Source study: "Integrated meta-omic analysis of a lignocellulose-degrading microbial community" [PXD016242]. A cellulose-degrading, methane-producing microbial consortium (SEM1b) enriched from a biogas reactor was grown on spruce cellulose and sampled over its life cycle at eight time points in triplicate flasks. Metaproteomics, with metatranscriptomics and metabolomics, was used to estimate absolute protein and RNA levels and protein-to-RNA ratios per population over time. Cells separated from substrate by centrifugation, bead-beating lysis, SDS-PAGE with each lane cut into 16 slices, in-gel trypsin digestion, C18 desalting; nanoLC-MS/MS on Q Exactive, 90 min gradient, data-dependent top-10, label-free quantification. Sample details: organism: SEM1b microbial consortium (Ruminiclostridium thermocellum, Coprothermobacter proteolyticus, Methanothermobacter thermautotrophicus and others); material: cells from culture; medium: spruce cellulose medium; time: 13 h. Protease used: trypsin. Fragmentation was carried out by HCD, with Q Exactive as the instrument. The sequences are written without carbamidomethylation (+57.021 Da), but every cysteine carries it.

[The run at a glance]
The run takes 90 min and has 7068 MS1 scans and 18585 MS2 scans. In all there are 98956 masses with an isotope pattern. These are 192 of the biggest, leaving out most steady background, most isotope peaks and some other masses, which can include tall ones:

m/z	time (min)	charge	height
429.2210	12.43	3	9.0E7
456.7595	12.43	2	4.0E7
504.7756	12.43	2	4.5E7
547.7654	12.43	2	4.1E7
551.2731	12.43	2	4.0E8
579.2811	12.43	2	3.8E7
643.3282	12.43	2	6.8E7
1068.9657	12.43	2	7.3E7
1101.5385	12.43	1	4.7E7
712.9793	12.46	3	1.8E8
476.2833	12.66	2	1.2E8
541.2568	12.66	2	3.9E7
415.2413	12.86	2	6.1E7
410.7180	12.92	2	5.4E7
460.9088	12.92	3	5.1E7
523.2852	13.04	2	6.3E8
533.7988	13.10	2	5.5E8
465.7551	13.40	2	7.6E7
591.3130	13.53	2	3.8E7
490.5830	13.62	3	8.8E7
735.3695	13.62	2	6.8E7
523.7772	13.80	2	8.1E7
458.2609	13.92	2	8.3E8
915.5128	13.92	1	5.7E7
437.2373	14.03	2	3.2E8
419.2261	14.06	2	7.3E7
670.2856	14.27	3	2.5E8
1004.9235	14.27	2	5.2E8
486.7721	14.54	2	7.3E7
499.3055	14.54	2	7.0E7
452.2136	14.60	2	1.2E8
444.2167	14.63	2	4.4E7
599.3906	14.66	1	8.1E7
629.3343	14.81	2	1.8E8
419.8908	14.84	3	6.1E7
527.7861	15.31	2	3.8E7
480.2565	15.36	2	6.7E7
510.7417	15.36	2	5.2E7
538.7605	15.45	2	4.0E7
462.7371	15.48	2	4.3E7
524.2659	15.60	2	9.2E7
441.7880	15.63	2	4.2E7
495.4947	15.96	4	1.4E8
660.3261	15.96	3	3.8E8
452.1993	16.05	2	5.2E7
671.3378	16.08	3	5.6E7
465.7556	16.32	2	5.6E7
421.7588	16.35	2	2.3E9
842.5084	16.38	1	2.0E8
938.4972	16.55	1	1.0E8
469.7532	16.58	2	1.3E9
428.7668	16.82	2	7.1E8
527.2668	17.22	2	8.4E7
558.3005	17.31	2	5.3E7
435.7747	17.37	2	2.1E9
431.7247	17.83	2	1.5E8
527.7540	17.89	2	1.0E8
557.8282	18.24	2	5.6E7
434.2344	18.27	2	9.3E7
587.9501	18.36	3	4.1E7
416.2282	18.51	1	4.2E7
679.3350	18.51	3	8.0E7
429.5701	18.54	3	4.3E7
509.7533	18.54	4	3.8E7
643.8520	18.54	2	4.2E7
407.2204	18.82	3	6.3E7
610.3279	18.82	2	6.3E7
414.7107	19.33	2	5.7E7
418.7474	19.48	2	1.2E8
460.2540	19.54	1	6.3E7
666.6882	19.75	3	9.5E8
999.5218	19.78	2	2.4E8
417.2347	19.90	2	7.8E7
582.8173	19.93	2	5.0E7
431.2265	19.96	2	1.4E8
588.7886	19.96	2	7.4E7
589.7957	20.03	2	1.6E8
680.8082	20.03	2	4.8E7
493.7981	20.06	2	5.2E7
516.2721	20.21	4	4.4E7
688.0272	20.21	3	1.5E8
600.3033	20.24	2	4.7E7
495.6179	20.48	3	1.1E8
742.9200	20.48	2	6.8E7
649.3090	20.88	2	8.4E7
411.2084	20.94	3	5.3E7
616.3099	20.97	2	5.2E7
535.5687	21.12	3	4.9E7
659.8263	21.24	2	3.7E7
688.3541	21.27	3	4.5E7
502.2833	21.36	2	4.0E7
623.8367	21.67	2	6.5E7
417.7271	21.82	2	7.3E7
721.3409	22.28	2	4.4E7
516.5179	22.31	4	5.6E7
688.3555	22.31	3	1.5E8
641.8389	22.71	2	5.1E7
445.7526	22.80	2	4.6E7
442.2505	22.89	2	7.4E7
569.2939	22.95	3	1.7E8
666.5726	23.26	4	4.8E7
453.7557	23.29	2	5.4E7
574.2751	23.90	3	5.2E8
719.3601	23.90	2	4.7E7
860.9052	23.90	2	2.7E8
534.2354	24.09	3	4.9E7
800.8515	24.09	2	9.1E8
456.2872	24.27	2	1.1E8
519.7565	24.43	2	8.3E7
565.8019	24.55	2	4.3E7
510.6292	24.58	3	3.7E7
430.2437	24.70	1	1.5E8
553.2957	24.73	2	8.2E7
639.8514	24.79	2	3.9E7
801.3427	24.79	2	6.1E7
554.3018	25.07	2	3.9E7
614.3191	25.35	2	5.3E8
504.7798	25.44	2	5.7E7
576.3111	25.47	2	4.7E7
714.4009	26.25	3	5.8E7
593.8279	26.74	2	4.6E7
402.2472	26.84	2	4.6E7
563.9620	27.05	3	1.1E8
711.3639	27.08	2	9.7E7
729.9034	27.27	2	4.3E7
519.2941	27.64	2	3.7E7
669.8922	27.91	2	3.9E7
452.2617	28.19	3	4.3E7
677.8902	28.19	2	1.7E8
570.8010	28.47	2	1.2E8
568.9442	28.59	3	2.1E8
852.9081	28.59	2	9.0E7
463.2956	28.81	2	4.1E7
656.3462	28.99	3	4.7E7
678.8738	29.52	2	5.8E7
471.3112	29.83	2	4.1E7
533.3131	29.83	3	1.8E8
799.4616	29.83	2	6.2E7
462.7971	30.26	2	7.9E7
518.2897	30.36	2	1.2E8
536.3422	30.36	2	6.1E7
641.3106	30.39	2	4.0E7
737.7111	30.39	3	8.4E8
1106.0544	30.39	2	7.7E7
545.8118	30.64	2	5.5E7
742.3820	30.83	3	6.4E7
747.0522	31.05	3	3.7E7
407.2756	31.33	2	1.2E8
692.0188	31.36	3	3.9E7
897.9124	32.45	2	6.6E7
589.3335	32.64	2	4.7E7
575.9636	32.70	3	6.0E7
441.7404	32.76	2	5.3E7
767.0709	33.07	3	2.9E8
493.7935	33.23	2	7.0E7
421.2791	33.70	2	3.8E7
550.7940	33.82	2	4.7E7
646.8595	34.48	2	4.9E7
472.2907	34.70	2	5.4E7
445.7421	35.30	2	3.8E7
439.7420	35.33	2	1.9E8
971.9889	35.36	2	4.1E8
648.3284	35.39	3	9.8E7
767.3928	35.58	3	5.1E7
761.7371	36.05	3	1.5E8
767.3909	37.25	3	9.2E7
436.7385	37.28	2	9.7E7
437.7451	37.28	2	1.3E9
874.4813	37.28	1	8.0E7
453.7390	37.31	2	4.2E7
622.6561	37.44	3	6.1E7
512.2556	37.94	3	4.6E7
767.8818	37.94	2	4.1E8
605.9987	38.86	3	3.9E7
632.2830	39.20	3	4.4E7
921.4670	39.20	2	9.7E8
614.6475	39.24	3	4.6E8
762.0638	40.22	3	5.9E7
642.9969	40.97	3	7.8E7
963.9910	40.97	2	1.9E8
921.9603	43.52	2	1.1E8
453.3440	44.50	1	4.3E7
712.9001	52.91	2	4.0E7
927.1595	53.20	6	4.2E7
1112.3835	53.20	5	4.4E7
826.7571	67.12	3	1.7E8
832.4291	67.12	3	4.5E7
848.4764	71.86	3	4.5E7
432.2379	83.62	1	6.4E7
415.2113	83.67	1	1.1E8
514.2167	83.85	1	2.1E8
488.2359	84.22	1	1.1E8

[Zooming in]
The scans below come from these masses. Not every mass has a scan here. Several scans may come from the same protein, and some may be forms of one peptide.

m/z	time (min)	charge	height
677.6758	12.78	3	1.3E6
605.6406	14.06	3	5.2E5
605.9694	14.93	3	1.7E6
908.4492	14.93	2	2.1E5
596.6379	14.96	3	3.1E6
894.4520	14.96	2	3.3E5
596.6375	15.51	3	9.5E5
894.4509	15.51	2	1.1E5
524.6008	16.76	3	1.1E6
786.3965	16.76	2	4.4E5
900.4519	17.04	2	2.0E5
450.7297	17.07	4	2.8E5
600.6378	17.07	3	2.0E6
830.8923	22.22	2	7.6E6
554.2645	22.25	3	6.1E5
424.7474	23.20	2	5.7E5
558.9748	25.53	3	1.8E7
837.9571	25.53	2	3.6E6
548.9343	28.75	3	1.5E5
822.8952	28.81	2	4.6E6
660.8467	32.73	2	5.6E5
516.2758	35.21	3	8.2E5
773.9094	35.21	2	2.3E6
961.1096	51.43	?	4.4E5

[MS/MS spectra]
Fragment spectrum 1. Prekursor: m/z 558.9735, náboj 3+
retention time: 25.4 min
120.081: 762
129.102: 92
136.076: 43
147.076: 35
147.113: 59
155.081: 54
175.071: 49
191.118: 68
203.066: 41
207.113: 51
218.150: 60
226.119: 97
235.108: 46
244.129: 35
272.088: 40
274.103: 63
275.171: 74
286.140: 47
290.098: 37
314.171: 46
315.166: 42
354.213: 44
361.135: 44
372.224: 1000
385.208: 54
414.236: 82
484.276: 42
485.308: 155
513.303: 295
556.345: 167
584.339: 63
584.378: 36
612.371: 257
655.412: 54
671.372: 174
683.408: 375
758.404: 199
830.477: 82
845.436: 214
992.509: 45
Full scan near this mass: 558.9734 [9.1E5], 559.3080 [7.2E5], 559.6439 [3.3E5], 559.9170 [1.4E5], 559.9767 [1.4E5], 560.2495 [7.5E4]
Rank 1: KADVVVAFSSDALPGAK, probability 98%
Protein: Pyruvate:ferredoxin oxidoreductase and related 2-oxoacid:ferredoxin oxidoreductases, gamma subunit (porG, B5Y9E1, Coprothermobacter proteolyticus)
Ions assigned:
imm. F 120.081
y1-H2O 129.102
internal-SS-CO 147.076
y1 147.113
internal-PG 155.081
internal-SS 175.071
internal-SD 203.066
internal-FS-CO 207.113
y2 218.150
internal-PGA 226.119
internal-FS 235.108
internal-SSD-H2O 272.088
internal-SDA 274.103
y3 275.171
internal-ADV 286.140
internal-SSD 290.098
internal-DVV 314.171
b3 315.166
y4-H2O 354.213
internal-SSDA 361.135
y4 372.224
internal-ADVV 385.208
b4 414.236
y5 485.308
b5 513.303
y6 556.345
a6 584.378
b6 612.371
a7 655.412
y7 671.372
b7 683.408
y8 758.404
b8 830.477
y9 845.436
y10 992.509

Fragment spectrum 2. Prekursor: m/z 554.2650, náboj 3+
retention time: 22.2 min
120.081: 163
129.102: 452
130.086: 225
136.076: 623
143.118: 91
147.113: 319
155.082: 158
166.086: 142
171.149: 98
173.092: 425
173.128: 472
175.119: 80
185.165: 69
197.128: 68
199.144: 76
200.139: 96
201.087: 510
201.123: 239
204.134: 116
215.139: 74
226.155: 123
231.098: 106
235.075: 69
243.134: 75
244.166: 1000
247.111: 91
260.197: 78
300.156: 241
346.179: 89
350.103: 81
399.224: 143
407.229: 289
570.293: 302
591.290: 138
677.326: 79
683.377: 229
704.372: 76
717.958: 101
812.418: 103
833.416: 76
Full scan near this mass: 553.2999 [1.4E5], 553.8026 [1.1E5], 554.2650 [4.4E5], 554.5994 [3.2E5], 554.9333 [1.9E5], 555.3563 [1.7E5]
Rank 1: AEVVM[Oxidation]SDTEIYYPK, probability 99%
Protein: Pyruvate:ferredoxin oxidoreductase and related 2-oxoacid:ferredoxin oxidoreductases, gamma subunit (porG, B5Y9E1, Coprothermobacter proteolyticus)
Ions assigned:
y1-H2O 129.102
y1-NH3 130.086
imm. Y 136.076
y1 147.113
internal-VV-CO 171.149
a2 173.092
internal-VV 199.144
b2 201.087
internal-EI-CO 215.139
y2-H2O 226.155
internal-TE 231.098
internal-M[Oxidation]S 235.075
internal-EI 243.134
y2 244.166
internal-VM[Oxidation] 247.111
b3 300.156
internal-VVM[Oxidation] 346.179
internal-M[Oxidation]SD 350.103
b4 399.224
y3 407.229
y4 570.293
y5 683.377
y6 812.418

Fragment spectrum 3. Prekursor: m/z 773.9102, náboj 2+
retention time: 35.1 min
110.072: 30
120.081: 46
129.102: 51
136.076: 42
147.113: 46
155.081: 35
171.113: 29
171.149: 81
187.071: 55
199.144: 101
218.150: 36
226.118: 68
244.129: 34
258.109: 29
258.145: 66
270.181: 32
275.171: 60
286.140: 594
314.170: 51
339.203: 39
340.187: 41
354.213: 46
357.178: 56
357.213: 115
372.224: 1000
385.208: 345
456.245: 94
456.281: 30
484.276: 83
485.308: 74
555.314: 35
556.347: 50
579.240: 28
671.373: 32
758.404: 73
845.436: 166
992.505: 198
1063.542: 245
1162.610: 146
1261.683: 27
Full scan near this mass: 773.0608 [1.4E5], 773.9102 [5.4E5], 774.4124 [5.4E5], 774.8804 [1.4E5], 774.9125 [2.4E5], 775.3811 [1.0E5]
Against scan 1, this peptide measures about 128.09 Da lighter. Shared peaks include that scan's y3, y4, y5, y6, y7, y8, y9 and y10. Shifted by that mass: scan 1's b3 to 187.071 (b2 here), b4 to 286.140 (b3 here), b5 to 385.208 (b4 here), b6 to 484.276 (b5 here), b7 to 555.314 (b6 here).
Rank 1: ADVVVAFSSDALPGAK, probability 99%
Protein: Pyruvate:ferredoxin oxidoreductase and related 2-oxoacid:ferredoxin oxidoreductases, gamma subunit (porG, B5Y9E1, Coprothermobacter proteolyticus)
Ions assigned:
imm. F 120.081
y1-H2O 129.102
y1 147.113
internal-PG 155.081
internal-VA 171.113
internal-VV-CO 171.149
b2 187.071
internal-VV 199.144
y2 218.150
internal-PGA 226.118
a3 258.145
internal-VVA 270.181
y3 275.171
b3 286.140
internal-DVV 314.170
internal-ALPG 339.203
y4-H2O 354.213
a4 357.213
y4 372.224
b4 385.208
a5 456.281
b5 484.276
y5 485.308
b6 555.314
y6 556.347
y7 671.373
y8 758.404
y9 845.436
y10 992.505
y11 1063.542
y12 1162.610
y13 1261.683

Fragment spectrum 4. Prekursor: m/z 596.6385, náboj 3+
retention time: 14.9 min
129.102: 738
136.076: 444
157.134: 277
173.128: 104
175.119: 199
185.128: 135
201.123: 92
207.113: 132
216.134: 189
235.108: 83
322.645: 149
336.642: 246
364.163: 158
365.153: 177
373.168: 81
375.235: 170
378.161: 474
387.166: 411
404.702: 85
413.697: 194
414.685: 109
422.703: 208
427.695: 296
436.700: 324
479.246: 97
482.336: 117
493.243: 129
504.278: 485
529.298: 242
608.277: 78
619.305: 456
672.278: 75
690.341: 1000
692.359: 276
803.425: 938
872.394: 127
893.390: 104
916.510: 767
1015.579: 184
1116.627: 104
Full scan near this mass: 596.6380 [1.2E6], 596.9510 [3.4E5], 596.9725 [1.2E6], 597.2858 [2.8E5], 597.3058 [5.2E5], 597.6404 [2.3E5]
Rank 1: SKM[Oxidation]N[Deamidated]GHTVILADESLR, probability 95%
Protein: Pyruvate:ferredoxin oxidoreductase and related 2-oxoacid:ferredoxin oxidoreductases, gamma subunit (porG, B5Y9E1, Coprothermobacter proteolyticus)
Ions assigned:
internal-LA-CO 157.134
internal-TV-CO 173.128
y1 175.119
internal-LA 185.128
internal-TV 201.123
b2 216.134
b6^2+ 336.642
y3 375.235
b7-H2O^2+ 378.161
b7^2+ 387.166
b8-H2O^2+ 427.695
b8^2+ 436.700
b9^2+ 493.243
y4 504.278
b6-CH4SO 608.277
y5 619.305
b6 672.278
y6 690.341
y7 803.425
b8 872.394
y8 916.510
y9 1015.579
y10 1116.627

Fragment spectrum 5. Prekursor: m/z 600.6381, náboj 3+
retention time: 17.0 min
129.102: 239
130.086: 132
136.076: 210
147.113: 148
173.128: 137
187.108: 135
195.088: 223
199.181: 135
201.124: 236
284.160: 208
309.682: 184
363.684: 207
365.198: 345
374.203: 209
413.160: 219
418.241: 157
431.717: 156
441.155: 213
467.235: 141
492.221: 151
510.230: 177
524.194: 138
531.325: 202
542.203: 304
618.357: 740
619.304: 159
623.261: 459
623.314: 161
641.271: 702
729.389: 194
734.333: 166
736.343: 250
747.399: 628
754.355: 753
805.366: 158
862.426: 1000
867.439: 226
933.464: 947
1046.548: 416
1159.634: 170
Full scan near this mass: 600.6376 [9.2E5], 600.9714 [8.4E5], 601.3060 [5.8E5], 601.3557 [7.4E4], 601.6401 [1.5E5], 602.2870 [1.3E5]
Rank 1: MN[Deamidated]GHTVILADESLRDK, probability 95%
Protein: Pyruvate:ferredoxin oxidoreductase and related 2-oxoacid:ferredoxin oxidoreductases, gamma subunit (porG, B5Y9E1, Coprothermobacter proteolyticus)
Ions assigned:
y1-H2O 129.102
y1-NH3 130.086
y1 147.113
internal-TV-CO 173.128
internal-GH 195.088
internal-TV 201.124
y5^2+ 309.682
y6-H2O^2+ 365.198
y6^2+ 374.203
a4 413.160
y3 418.241
y7^2+ 431.717
b4 441.155
y8^2+ 467.235
b5-H2O 524.194
y4 531.325
b5 542.203
y5 618.357
b6-H2O 623.261
b6 641.271
y6-H2O 729.389
b7-H2O 736.343
y6 747.399
b7 754.355
y7 862.426
b8 867.439
y8 933.464
y9 1046.548
y10 1159.634

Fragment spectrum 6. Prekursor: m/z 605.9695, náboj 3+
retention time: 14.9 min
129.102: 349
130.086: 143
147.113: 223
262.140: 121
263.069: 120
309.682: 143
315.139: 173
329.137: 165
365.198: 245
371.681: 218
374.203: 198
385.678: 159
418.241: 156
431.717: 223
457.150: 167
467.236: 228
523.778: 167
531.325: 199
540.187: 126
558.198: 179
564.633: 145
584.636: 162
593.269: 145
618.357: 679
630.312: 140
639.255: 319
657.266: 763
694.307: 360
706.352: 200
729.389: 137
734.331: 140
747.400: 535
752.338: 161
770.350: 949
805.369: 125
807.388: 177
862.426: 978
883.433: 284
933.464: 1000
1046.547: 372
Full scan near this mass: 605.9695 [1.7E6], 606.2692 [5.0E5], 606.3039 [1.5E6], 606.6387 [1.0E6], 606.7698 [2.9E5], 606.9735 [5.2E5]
Compared with scan 5, this peptide measures about 15.99 Da heavier. Recurring here: scan 5's y5^2+, y6, y6^2+, y7, y7^2+, y8, y8^2+ and y9. Shifted by that mass: scan 5's b4 to 457.150, b5 to 558.198, b6 to 657.266, b7 to 770.350, b8 to 883.433.
Rank 1: M[Oxidation]N[Deamidated]GHTVILADESLRDK, probability 98%
Protein: Pyruvate:ferredoxin oxidoreductase and related 2-oxoacid:ferredoxin oxidoreductases, gamma subunit (porG, B5Y9E1, Coprothermobacter proteolyticus)
Ions assigned:
y1-H2O 129.102
y1-NH3 130.086
y1 147.113
y2 262.140
b2 263.069
y5^2+ 309.682
b6^2+ 329.137
y6-H2O^2+ 365.198
y6^2+ 374.203
b7^2+ 385.678
y3 418.241
y7^2+ 431.717
b4 457.150
y8^2+ 467.236
y9^2+ 523.778
y4 531.325
b5-H2O 540.187
b5 558.198
precursor-CH4SO^3+ 584.636
b6-CH4SO 593.269
y5 618.357
b6-H2O 639.255
b6 657.266
b7-CH4SO 706.352
y6-H2O 729.389
y6 747.400
b7-H2O 752.338
b7 770.350
y7 862.426
b8 883.433
y8 933.464
y9 1046.547

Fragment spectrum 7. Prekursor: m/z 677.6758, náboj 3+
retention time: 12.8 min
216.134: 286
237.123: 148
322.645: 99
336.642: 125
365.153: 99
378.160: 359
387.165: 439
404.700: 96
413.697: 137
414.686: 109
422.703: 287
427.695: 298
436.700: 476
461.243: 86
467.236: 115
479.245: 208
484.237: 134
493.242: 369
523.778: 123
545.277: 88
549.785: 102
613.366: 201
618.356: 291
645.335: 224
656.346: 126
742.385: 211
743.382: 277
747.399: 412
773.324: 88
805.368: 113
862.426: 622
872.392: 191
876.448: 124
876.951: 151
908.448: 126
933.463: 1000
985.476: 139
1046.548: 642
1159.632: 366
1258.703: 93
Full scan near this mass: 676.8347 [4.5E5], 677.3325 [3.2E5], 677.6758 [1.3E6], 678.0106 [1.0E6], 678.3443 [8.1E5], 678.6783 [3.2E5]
Against scan 6, this peptide measures about 215.12 Da heavier. Shared peaks include scan 6's y5, y6, y7, y8, y8^2+, y9 and y9^2+. Moved by the same mass, divided by the ion's charge: that scan's b5 to 773.324 (b7 here), b6 to 872.392 (b8 here), b6^2+ to 436.700 (b8^2+ here), b7 to 985.476 (b9 here), b7^2+ to 493.242 (b9^2+ here).
Rank 1: SKM[Oxidation]N[Deamidated]GHTVILADESLRDK, probability 95%
Protein: Pyruvate:ferredoxin oxidoreductase and related 2-oxoacid:ferredoxin oxidoreductases, gamma subunit (porG, B5Y9E1, Coprothermobacter proteolyticus)
Ions assigned:
b2 216.134
b6^2+ 336.642
b7-H2O^2+ 378.160
b7^2+ 387.165
b8-H2O^2+ 427.695
b8^2+ 436.700
y8^2+ 467.236
b9-H2O^2+ 484.237
b9^2+ 493.242
y9^2+ 523.778
b10^2+ 549.785
y5 618.356
precursor-CH4SO^3+ 656.346
y6 747.399
b7 773.324
y7 862.426
b8 872.392
b16-H2O^2+ 876.448
b16-H2O^2+ isotope 876.951
y16^2+ 908.448
y8 933.463
b9 985.476
y9 1046.548
y10 1159.632
y11 1258.703

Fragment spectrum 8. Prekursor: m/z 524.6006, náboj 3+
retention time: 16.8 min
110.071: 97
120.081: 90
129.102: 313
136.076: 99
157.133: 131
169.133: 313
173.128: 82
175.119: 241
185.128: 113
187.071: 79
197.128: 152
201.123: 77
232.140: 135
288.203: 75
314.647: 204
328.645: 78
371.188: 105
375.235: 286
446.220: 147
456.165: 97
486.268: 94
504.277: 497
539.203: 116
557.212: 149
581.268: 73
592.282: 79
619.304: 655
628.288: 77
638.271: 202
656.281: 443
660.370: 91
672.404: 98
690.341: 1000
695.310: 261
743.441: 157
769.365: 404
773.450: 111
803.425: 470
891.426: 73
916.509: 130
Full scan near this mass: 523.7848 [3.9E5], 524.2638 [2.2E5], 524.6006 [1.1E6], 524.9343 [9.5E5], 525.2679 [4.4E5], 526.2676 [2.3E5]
Relative to scan 4, the neutral mass is about 216.11 Da lighter. The peaks in common include that scan's y1, y3, y4, y5, y6, y7 and y8. Shifted by that mass, divided by the ion's charge: scan 4's b6 to 456.165 (b4 here), b8 to 656.281 (b6 here), b8^2+ to 328.645 (b6^2+ here).
Rank 1: M[Oxidation]NGHTVILADESLR, probability 99%
Protein: Pyruvate:ferredoxin oxidoreductase and related 2-oxoacid:ferredoxin oxidoreductases, gamma subunit (porG, B5Y9E1, Coprothermobacter proteolyticus)
Ions assigned:
imm. H 110.071
internal-LA-CO 157.133
internal-TV-CO 173.128
y1 175.119
internal-LA 185.128
internal-AD 187.071
internal-TV 201.123
y2 288.203
b6^2+ 328.645
y3 375.235
b4 456.165
y4-H2O 486.268
y4 504.277
b5-H2O 539.203
b5 557.212
b6-CH4SO 592.282
y5 619.304
a6 628.288
b6-H2O 638.271
b6 656.281
y6 690.341
b7 769.365
y7 803.425
y8 916.509

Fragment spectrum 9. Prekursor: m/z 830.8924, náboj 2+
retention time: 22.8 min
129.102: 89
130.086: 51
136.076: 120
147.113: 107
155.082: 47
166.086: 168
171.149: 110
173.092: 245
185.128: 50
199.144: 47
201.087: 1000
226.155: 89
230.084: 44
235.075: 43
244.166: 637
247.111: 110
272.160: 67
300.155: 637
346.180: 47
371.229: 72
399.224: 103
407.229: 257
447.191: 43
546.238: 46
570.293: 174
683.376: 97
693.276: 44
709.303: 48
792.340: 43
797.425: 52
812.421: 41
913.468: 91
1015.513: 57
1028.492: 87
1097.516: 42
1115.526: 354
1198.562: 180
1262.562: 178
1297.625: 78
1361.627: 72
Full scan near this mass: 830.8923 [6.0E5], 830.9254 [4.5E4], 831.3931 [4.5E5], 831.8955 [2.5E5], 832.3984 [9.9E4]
The same neutral mass as scan 2, in a different charge state. Recurring here: scan 2's b3, b4, y1, y2, y3, y4, y5 and y6.
Rank 1: AEVVM[Oxidation]SDTEIYYPK, probability 99%
Protein: Pyruvate:ferredoxin oxidoreductase and related 2-oxoacid:ferredoxin oxidoreductases, gamma subunit (porG, B5Y9E1, Coprothermobacter proteolyticus)
Ions assigned:
y1-H2O 129.102
y1-NH3 130.086
imm. Y 136.076
y1 147.113
internal-VV-CO 171.149
a2 173.092
internal-VV 199.144
b2 201.087
y2-H2O 226.155
internal-M[Oxidation]S 235.075
y2 244.166
internal-VM[Oxidation] 247.111
a3 272.160
b3 300.155
internal-VVM[Oxidation] 346.180
a4 371.229
b4 399.224
y3 407.229
y4 570.293
y5 683.376
y6 812.421
y7 913.468
y8 1028.492
y9-H2O 1097.516
y9 1115.526
y10-CH4SO 1198.562
y10 1262.562
y11-CH4SO 1297.625
y11 1361.627

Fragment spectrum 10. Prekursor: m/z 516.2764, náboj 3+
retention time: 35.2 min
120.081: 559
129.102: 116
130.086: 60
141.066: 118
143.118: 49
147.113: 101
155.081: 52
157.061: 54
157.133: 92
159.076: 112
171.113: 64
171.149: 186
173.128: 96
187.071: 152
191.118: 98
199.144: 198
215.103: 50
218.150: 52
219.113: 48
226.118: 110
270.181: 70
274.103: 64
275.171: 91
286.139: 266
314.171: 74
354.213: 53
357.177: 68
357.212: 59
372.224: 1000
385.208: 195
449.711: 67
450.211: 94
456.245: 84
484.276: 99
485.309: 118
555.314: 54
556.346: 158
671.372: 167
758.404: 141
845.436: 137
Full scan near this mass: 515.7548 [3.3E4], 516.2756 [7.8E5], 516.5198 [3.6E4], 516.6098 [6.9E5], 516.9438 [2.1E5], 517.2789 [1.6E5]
Same neutral mass as scan 3, in a different charge state and at about the same time. The peaks in common include scan 3's y2, y3, y4, y5, y6, y7, y8 and y9.
Rank 1: ADVVVAFSSDALPGAK, probability 99%
Protein: Pyruvate:ferredoxin oxidoreductase and related 2-oxoacid:ferredoxin oxidoreductases, gamma subunit (porG, B5Y9E1, Coprothermobacter proteolyticus)
Ions assigned:
imm. F 120.081
y1-H2O 129.102
y1-NH3 130.086
internal-VA-CO 143.118
y1 147.113
internal-PG 155.081
a2 159.076
internal-VA 171.113
internal-VV-CO 171.149
b2 187.071
internal-AF-CO 191.118
internal-VV 199.144
internal-DV 215.103
y2 218.150
internal-AF 219.113
internal-PGA 226.118
internal-VVA 270.181
internal-SDA 274.103
y3 275.171
b3 286.139
internal-DVV 314.171
y4-H2O 354.213
a4 357.212
y4 372.224
b4 385.208
b5 484.276
y5 485.309
b6 555.314
y6 556.346
y7 671.372
y8 758.404
y9 845.436

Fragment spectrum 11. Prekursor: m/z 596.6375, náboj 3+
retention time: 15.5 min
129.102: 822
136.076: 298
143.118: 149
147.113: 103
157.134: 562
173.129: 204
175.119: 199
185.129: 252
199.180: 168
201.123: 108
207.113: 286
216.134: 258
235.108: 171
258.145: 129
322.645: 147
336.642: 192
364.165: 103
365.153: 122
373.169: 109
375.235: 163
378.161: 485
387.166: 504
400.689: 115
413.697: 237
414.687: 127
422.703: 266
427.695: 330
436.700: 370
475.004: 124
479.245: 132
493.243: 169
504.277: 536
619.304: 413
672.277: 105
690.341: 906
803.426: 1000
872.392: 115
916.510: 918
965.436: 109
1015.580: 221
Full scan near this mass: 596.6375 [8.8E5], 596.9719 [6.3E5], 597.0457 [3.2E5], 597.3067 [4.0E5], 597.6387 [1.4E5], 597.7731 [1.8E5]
The same precursor as scan 4. Shared peaks include scan 4's y1, y3, y4, y5, y6, y7, y8 and y9.
Rank 1: SKM[Oxidation]N[Deamidated]GHTVILADESLR, probability 90%
Protein: Pyruvate:ferredoxin oxidoreductase and related 2-oxoacid:ferredoxin oxidoreductases, gamma subunit (porG, B5Y9E1, Coprothermobacter proteolyticus)
Ions assigned:
internal-LA-CO 157.134
internal-TV-CO 173.129
y1 175.119
internal-LA 185.129
internal-TV 201.123
b2 216.134
b6^2+ 336.642
y3 375.235
b7-H2O^2+ 378.161
b7^2+ 387.166
b8-H2O^2+ 427.695
b8^2+ 436.700
b9^2+ 493.243
y4 504.277
y5 619.304
b6 672.277
y6 690.341
y7 803.426
b8 872.392
y8 916.510
y9 1015.580

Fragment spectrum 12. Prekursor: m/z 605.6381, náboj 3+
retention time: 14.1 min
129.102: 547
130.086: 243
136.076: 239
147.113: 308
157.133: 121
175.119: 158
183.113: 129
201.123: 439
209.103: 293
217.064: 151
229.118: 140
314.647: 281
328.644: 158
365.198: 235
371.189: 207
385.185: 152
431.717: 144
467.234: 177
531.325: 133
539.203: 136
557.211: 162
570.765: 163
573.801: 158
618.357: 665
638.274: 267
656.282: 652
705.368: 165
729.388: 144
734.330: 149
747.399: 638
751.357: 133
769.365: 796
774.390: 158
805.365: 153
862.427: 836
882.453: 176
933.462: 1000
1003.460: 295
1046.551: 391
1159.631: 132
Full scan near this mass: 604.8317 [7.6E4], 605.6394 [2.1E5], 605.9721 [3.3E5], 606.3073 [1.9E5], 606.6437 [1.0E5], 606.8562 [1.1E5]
Against scan 6, the neutral mass is about 0.99 Da lighter. The peaks in common include that scan's y4, y5, y6, y7, y7^2+, y8, y8^2+ and y9. Shifted by that mass, divided by the ion's charge: scan 6's b5 to 557.211, b6 to 656.282, b6^2+ to 328.644, b7 to 769.365, b7^2+ to 385.185.
Rank 1: M[Oxidation]NGHTVILADESLRDK, probability 90%
Protein: Pyruvate:ferredoxin oxidoreductase and related 2-oxoacid:ferredoxin oxidoreductases, gamma subunit (porG, B5Y9E1, Coprothermobacter proteolyticus)
Ions assigned:
y1-H2O 129.102
y1-NH3 130.086
y1 147.113
internal-TV-H2O 183.113
internal-TV 201.123
b6^2+ 328.644
y6-H2O^2+ 365.198
b7^2+ 385.185
y7^2+ 431.717
y8^2+ 467.234
y4 531.325
b5-H2O 539.203
b5 557.211
y5 618.357
b6-H2O 638.274
b6 656.282
b7-CH4SO 705.368
y6-H2O 729.388
y6 747.399
b7-H2O 751.357
b7 769.365
y7 862.427
b8 882.453
y8 933.462
y9 1046.551
y10 1159.631

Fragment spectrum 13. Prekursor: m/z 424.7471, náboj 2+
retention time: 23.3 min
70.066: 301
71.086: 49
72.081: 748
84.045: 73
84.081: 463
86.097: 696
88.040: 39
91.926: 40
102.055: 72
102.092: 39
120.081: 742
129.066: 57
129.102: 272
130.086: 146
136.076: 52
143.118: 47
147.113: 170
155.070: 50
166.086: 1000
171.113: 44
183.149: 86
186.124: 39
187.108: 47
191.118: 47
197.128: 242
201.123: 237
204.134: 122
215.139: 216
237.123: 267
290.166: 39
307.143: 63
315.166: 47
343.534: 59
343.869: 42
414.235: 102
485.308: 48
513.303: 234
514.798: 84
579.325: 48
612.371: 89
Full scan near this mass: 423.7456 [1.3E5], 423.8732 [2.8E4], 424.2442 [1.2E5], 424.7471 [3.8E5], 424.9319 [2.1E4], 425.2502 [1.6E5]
Compared with scan 1, the neutral mass is about 826.42 Da lighter. Shared peaks include scan 1's b3, b4, b5 and b6. Moved by the same mass: scan 1's y10 to 166.086 (y1 here).
Rank 1: KADVVVAF, probability 99%
Protein: Pyruvate:ferredoxin oxidoreductase and related 2-oxoacid:ferredoxin oxidoreductases, gamma subunit (porG, B5Y9E1, Coprothermobacter proteolyticus)
Ions assigned:
imm. V 72.081
imm. K-NH3 84.081
imm. D 88.040
imm. F 120.081
internal-VA-CO 143.118
y1 166.086
internal-VA 171.113
y2 237.123
b3 315.166
b4 414.235
a5 485.308
b5 513.303
b6 612.371

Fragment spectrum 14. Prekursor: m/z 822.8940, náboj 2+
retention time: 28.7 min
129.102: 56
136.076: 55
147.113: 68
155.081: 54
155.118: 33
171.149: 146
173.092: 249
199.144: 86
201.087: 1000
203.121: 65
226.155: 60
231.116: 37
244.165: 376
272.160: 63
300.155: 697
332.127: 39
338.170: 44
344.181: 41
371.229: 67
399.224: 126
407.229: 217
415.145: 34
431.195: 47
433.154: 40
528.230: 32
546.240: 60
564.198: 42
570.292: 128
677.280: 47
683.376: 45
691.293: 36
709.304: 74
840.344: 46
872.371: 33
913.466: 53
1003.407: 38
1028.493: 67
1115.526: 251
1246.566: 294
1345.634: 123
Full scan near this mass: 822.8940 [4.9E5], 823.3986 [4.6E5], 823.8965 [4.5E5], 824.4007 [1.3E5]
Relative to scan 9, the neutral mass is about 16.00 Da lighter. Shared peaks include scan 9's y1, y2, y3, y4, y5, y7, y8 and y9. Moved by the same mass: that scan's y10 to 1246.566, y11 to 1345.634.
Rank 1: AEVVMSDTEIYYPK, probability 99%
Protein: Pyruvate:ferredoxin oxidoreductase and related 2-oxoacid:ferredoxin oxidoreductases, gamma subunit (porG, B5Y9E1, Coprothermobacter proteolyticus)
Ions assigned:
y1-H2O 129.102
imm. Y 136.076
y1 147.113
internal-VV-CO 171.149
a2 173.092
internal-VV 199.144
b2 201.087
internal-VM-CO 203.121
y2-H2O 226.155
internal-VM 231.116
y2 244.165
a3 272.160
b3 300.155
internal-TEI 344.181
a4 371.229
b4 399.224
y3 407.229
internal-SDTE 433.154
y4 570.292
y5 683.376
y7 913.466
y8 1028.493
y9 1115.526
y10 1246.566
y11 1345.634

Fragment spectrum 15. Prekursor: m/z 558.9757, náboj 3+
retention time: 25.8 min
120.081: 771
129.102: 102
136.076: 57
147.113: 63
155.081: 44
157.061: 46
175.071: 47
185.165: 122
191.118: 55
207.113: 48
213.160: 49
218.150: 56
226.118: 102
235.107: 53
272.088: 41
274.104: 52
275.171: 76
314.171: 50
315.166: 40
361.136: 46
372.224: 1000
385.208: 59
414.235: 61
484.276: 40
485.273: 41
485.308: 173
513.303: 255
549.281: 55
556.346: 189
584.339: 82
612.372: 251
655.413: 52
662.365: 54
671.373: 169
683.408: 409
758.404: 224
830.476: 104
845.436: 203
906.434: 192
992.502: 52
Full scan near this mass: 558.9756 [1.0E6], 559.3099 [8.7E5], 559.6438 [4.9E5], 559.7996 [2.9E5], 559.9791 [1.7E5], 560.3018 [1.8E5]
Same precursor as scan 1 and at about the same time. Shared peaks include that scan's y3, y4, y5, y6, y7, y8, y9 and y10.
Rank 1: KADVVVAFSSDALPGAK, probability 99%
Protein: Pyruvate:ferredoxin oxidoreductase and related 2-oxoacid:ferredoxin oxidoreductases, gamma subunit (porG, B5Y9E1, Coprothermobacter proteolyticus)
Ions assigned:
imm. F 120.081
y1-H2O 129.102
y1 147.113
internal-PG 155.081
internal-SS-H2O 157.061
internal-SS 175.071
internal-FS-CO 207.113
y2 218.150
internal-PGA 226.118
internal-FS 235.107
internal-SDA 274.104
y3 275.171
internal-DVV 314.171
b3 315.166
internal-SSDA 361.136
y4 372.224
internal-ADVV 385.208
b4 414.235
y5 485.308
b5 513.303
y6 556.346
b6 612.372
a7 655.413
y7 671.373
b7 683.408
y8 758.404
b8 830.476
y9 845.436
y10 992.502

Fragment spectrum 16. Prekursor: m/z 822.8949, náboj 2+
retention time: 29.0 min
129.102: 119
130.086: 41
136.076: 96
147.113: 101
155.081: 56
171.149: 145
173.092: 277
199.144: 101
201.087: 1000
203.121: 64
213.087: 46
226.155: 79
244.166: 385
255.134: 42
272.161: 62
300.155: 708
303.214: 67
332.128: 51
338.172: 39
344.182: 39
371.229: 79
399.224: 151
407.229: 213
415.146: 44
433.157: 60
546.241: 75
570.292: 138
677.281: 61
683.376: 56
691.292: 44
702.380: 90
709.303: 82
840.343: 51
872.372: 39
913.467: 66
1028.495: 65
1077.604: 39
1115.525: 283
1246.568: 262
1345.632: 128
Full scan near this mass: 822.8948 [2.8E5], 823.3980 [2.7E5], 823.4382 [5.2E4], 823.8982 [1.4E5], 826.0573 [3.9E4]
The same precursor as scan 14 and at about the same time. The peaks in common include that scan's y3, y4, y5, y7, y8, y9, y10 and y11.
Rank 1: AEVVMSDTEIYYPK, probability 99%
Protein: Pyruvate:ferredoxin oxidoreductase and related 2-oxoacid:ferredoxin oxidoreductases, gamma subunit (porG, B5Y9E1, Coprothermobacter proteolyticus)
Ions assigned:
y1-H2O 129.102
y1-NH3 130.086
imm. Y 136.076
y1 147.113
internal-VV-CO 171.149
a2 173.092
internal-VV 199.144
b2 201.087
y2-H2O 226.155
y2 244.166
a3 272.161
b3 300.155
internal-TEI 344.182
a4 371.229
b4 399.224
y3 407.229
internal-SDTE 433.157
y4 570.292
y5 683.376
y7 913.467
y8 1028.495
y9 1115.525
y10 1246.568
y11 1345.632

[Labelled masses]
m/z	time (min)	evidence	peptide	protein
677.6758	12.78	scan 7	SKM[Oxidation]N[Deamidated]GHTVILADESLRDK	porG
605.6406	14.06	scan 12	M[Oxidation]NGHTVILADESLRDK	porG
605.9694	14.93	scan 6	M[Oxidation]N[Deamidated]GHTVILADESLRDK	porG
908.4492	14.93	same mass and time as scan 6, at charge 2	M[Oxidation]N[Deamidated]GHTVILADESLRDK	porG
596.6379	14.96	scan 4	SKM[Oxidation]N[Deamidated]GHTVILADESLR	porG
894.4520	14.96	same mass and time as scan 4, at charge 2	SKM[Oxidation]N[Deamidated]GHTVILADESLR	porG
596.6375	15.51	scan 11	SKM[Oxidation]N[Deamidated]GHTVILADESLR	porG
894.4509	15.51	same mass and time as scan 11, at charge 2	SKM[Oxidation]N[Deamidated]GHTVILADESLR	porG
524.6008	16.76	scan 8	M[Oxidation]NGHTVILADESLR	porG
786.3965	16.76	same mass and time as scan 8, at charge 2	M[Oxidation]NGHTVILADESLR	porG
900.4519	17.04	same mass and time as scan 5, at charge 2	MN[Deamidated]GHTVILADESLRDK	porG
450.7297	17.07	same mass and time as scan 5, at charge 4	MN[Deamidated]GHTVILADESLRDK	porG
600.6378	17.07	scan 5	MN[Deamidated]GHTVILADESLRDK	porG
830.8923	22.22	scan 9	AEVVM[Oxidation]SDTEIYYPK	porG
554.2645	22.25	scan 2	AEVVM[Oxidation]SDTEIYYPK	porG
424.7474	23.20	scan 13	KADVVVAF	porG
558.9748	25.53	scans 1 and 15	KADVVVAFSSDALPGAK	porG
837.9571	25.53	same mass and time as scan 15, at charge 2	KADVVVAFSSDALPGAK	porG
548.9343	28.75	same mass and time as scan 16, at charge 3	AEVVMSDTEIYYPK	porG
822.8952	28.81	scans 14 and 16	AEVVMSDTEIYYPK	porG
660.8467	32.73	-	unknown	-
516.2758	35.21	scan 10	ADVVVAFSSDALPGAK	porG
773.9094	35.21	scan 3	ADVVVAFSSDALPGAK	porG
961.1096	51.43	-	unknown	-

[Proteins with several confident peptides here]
- Scans 1, 2, 3, 4, 5, 6, 7, 8, 9, 10, 11, 12, 13, 14, 15 and 16: 8 peptides of Pyruvate:ferredoxin oxidoreductase and related 2-oxoacid:ferredoxin oxidoreductases, gamma subunit (porG, B5Y9E1, Coprothermobacter proteolyticus). These scans cover residues 50-63 and 66-100 of its 177 residues.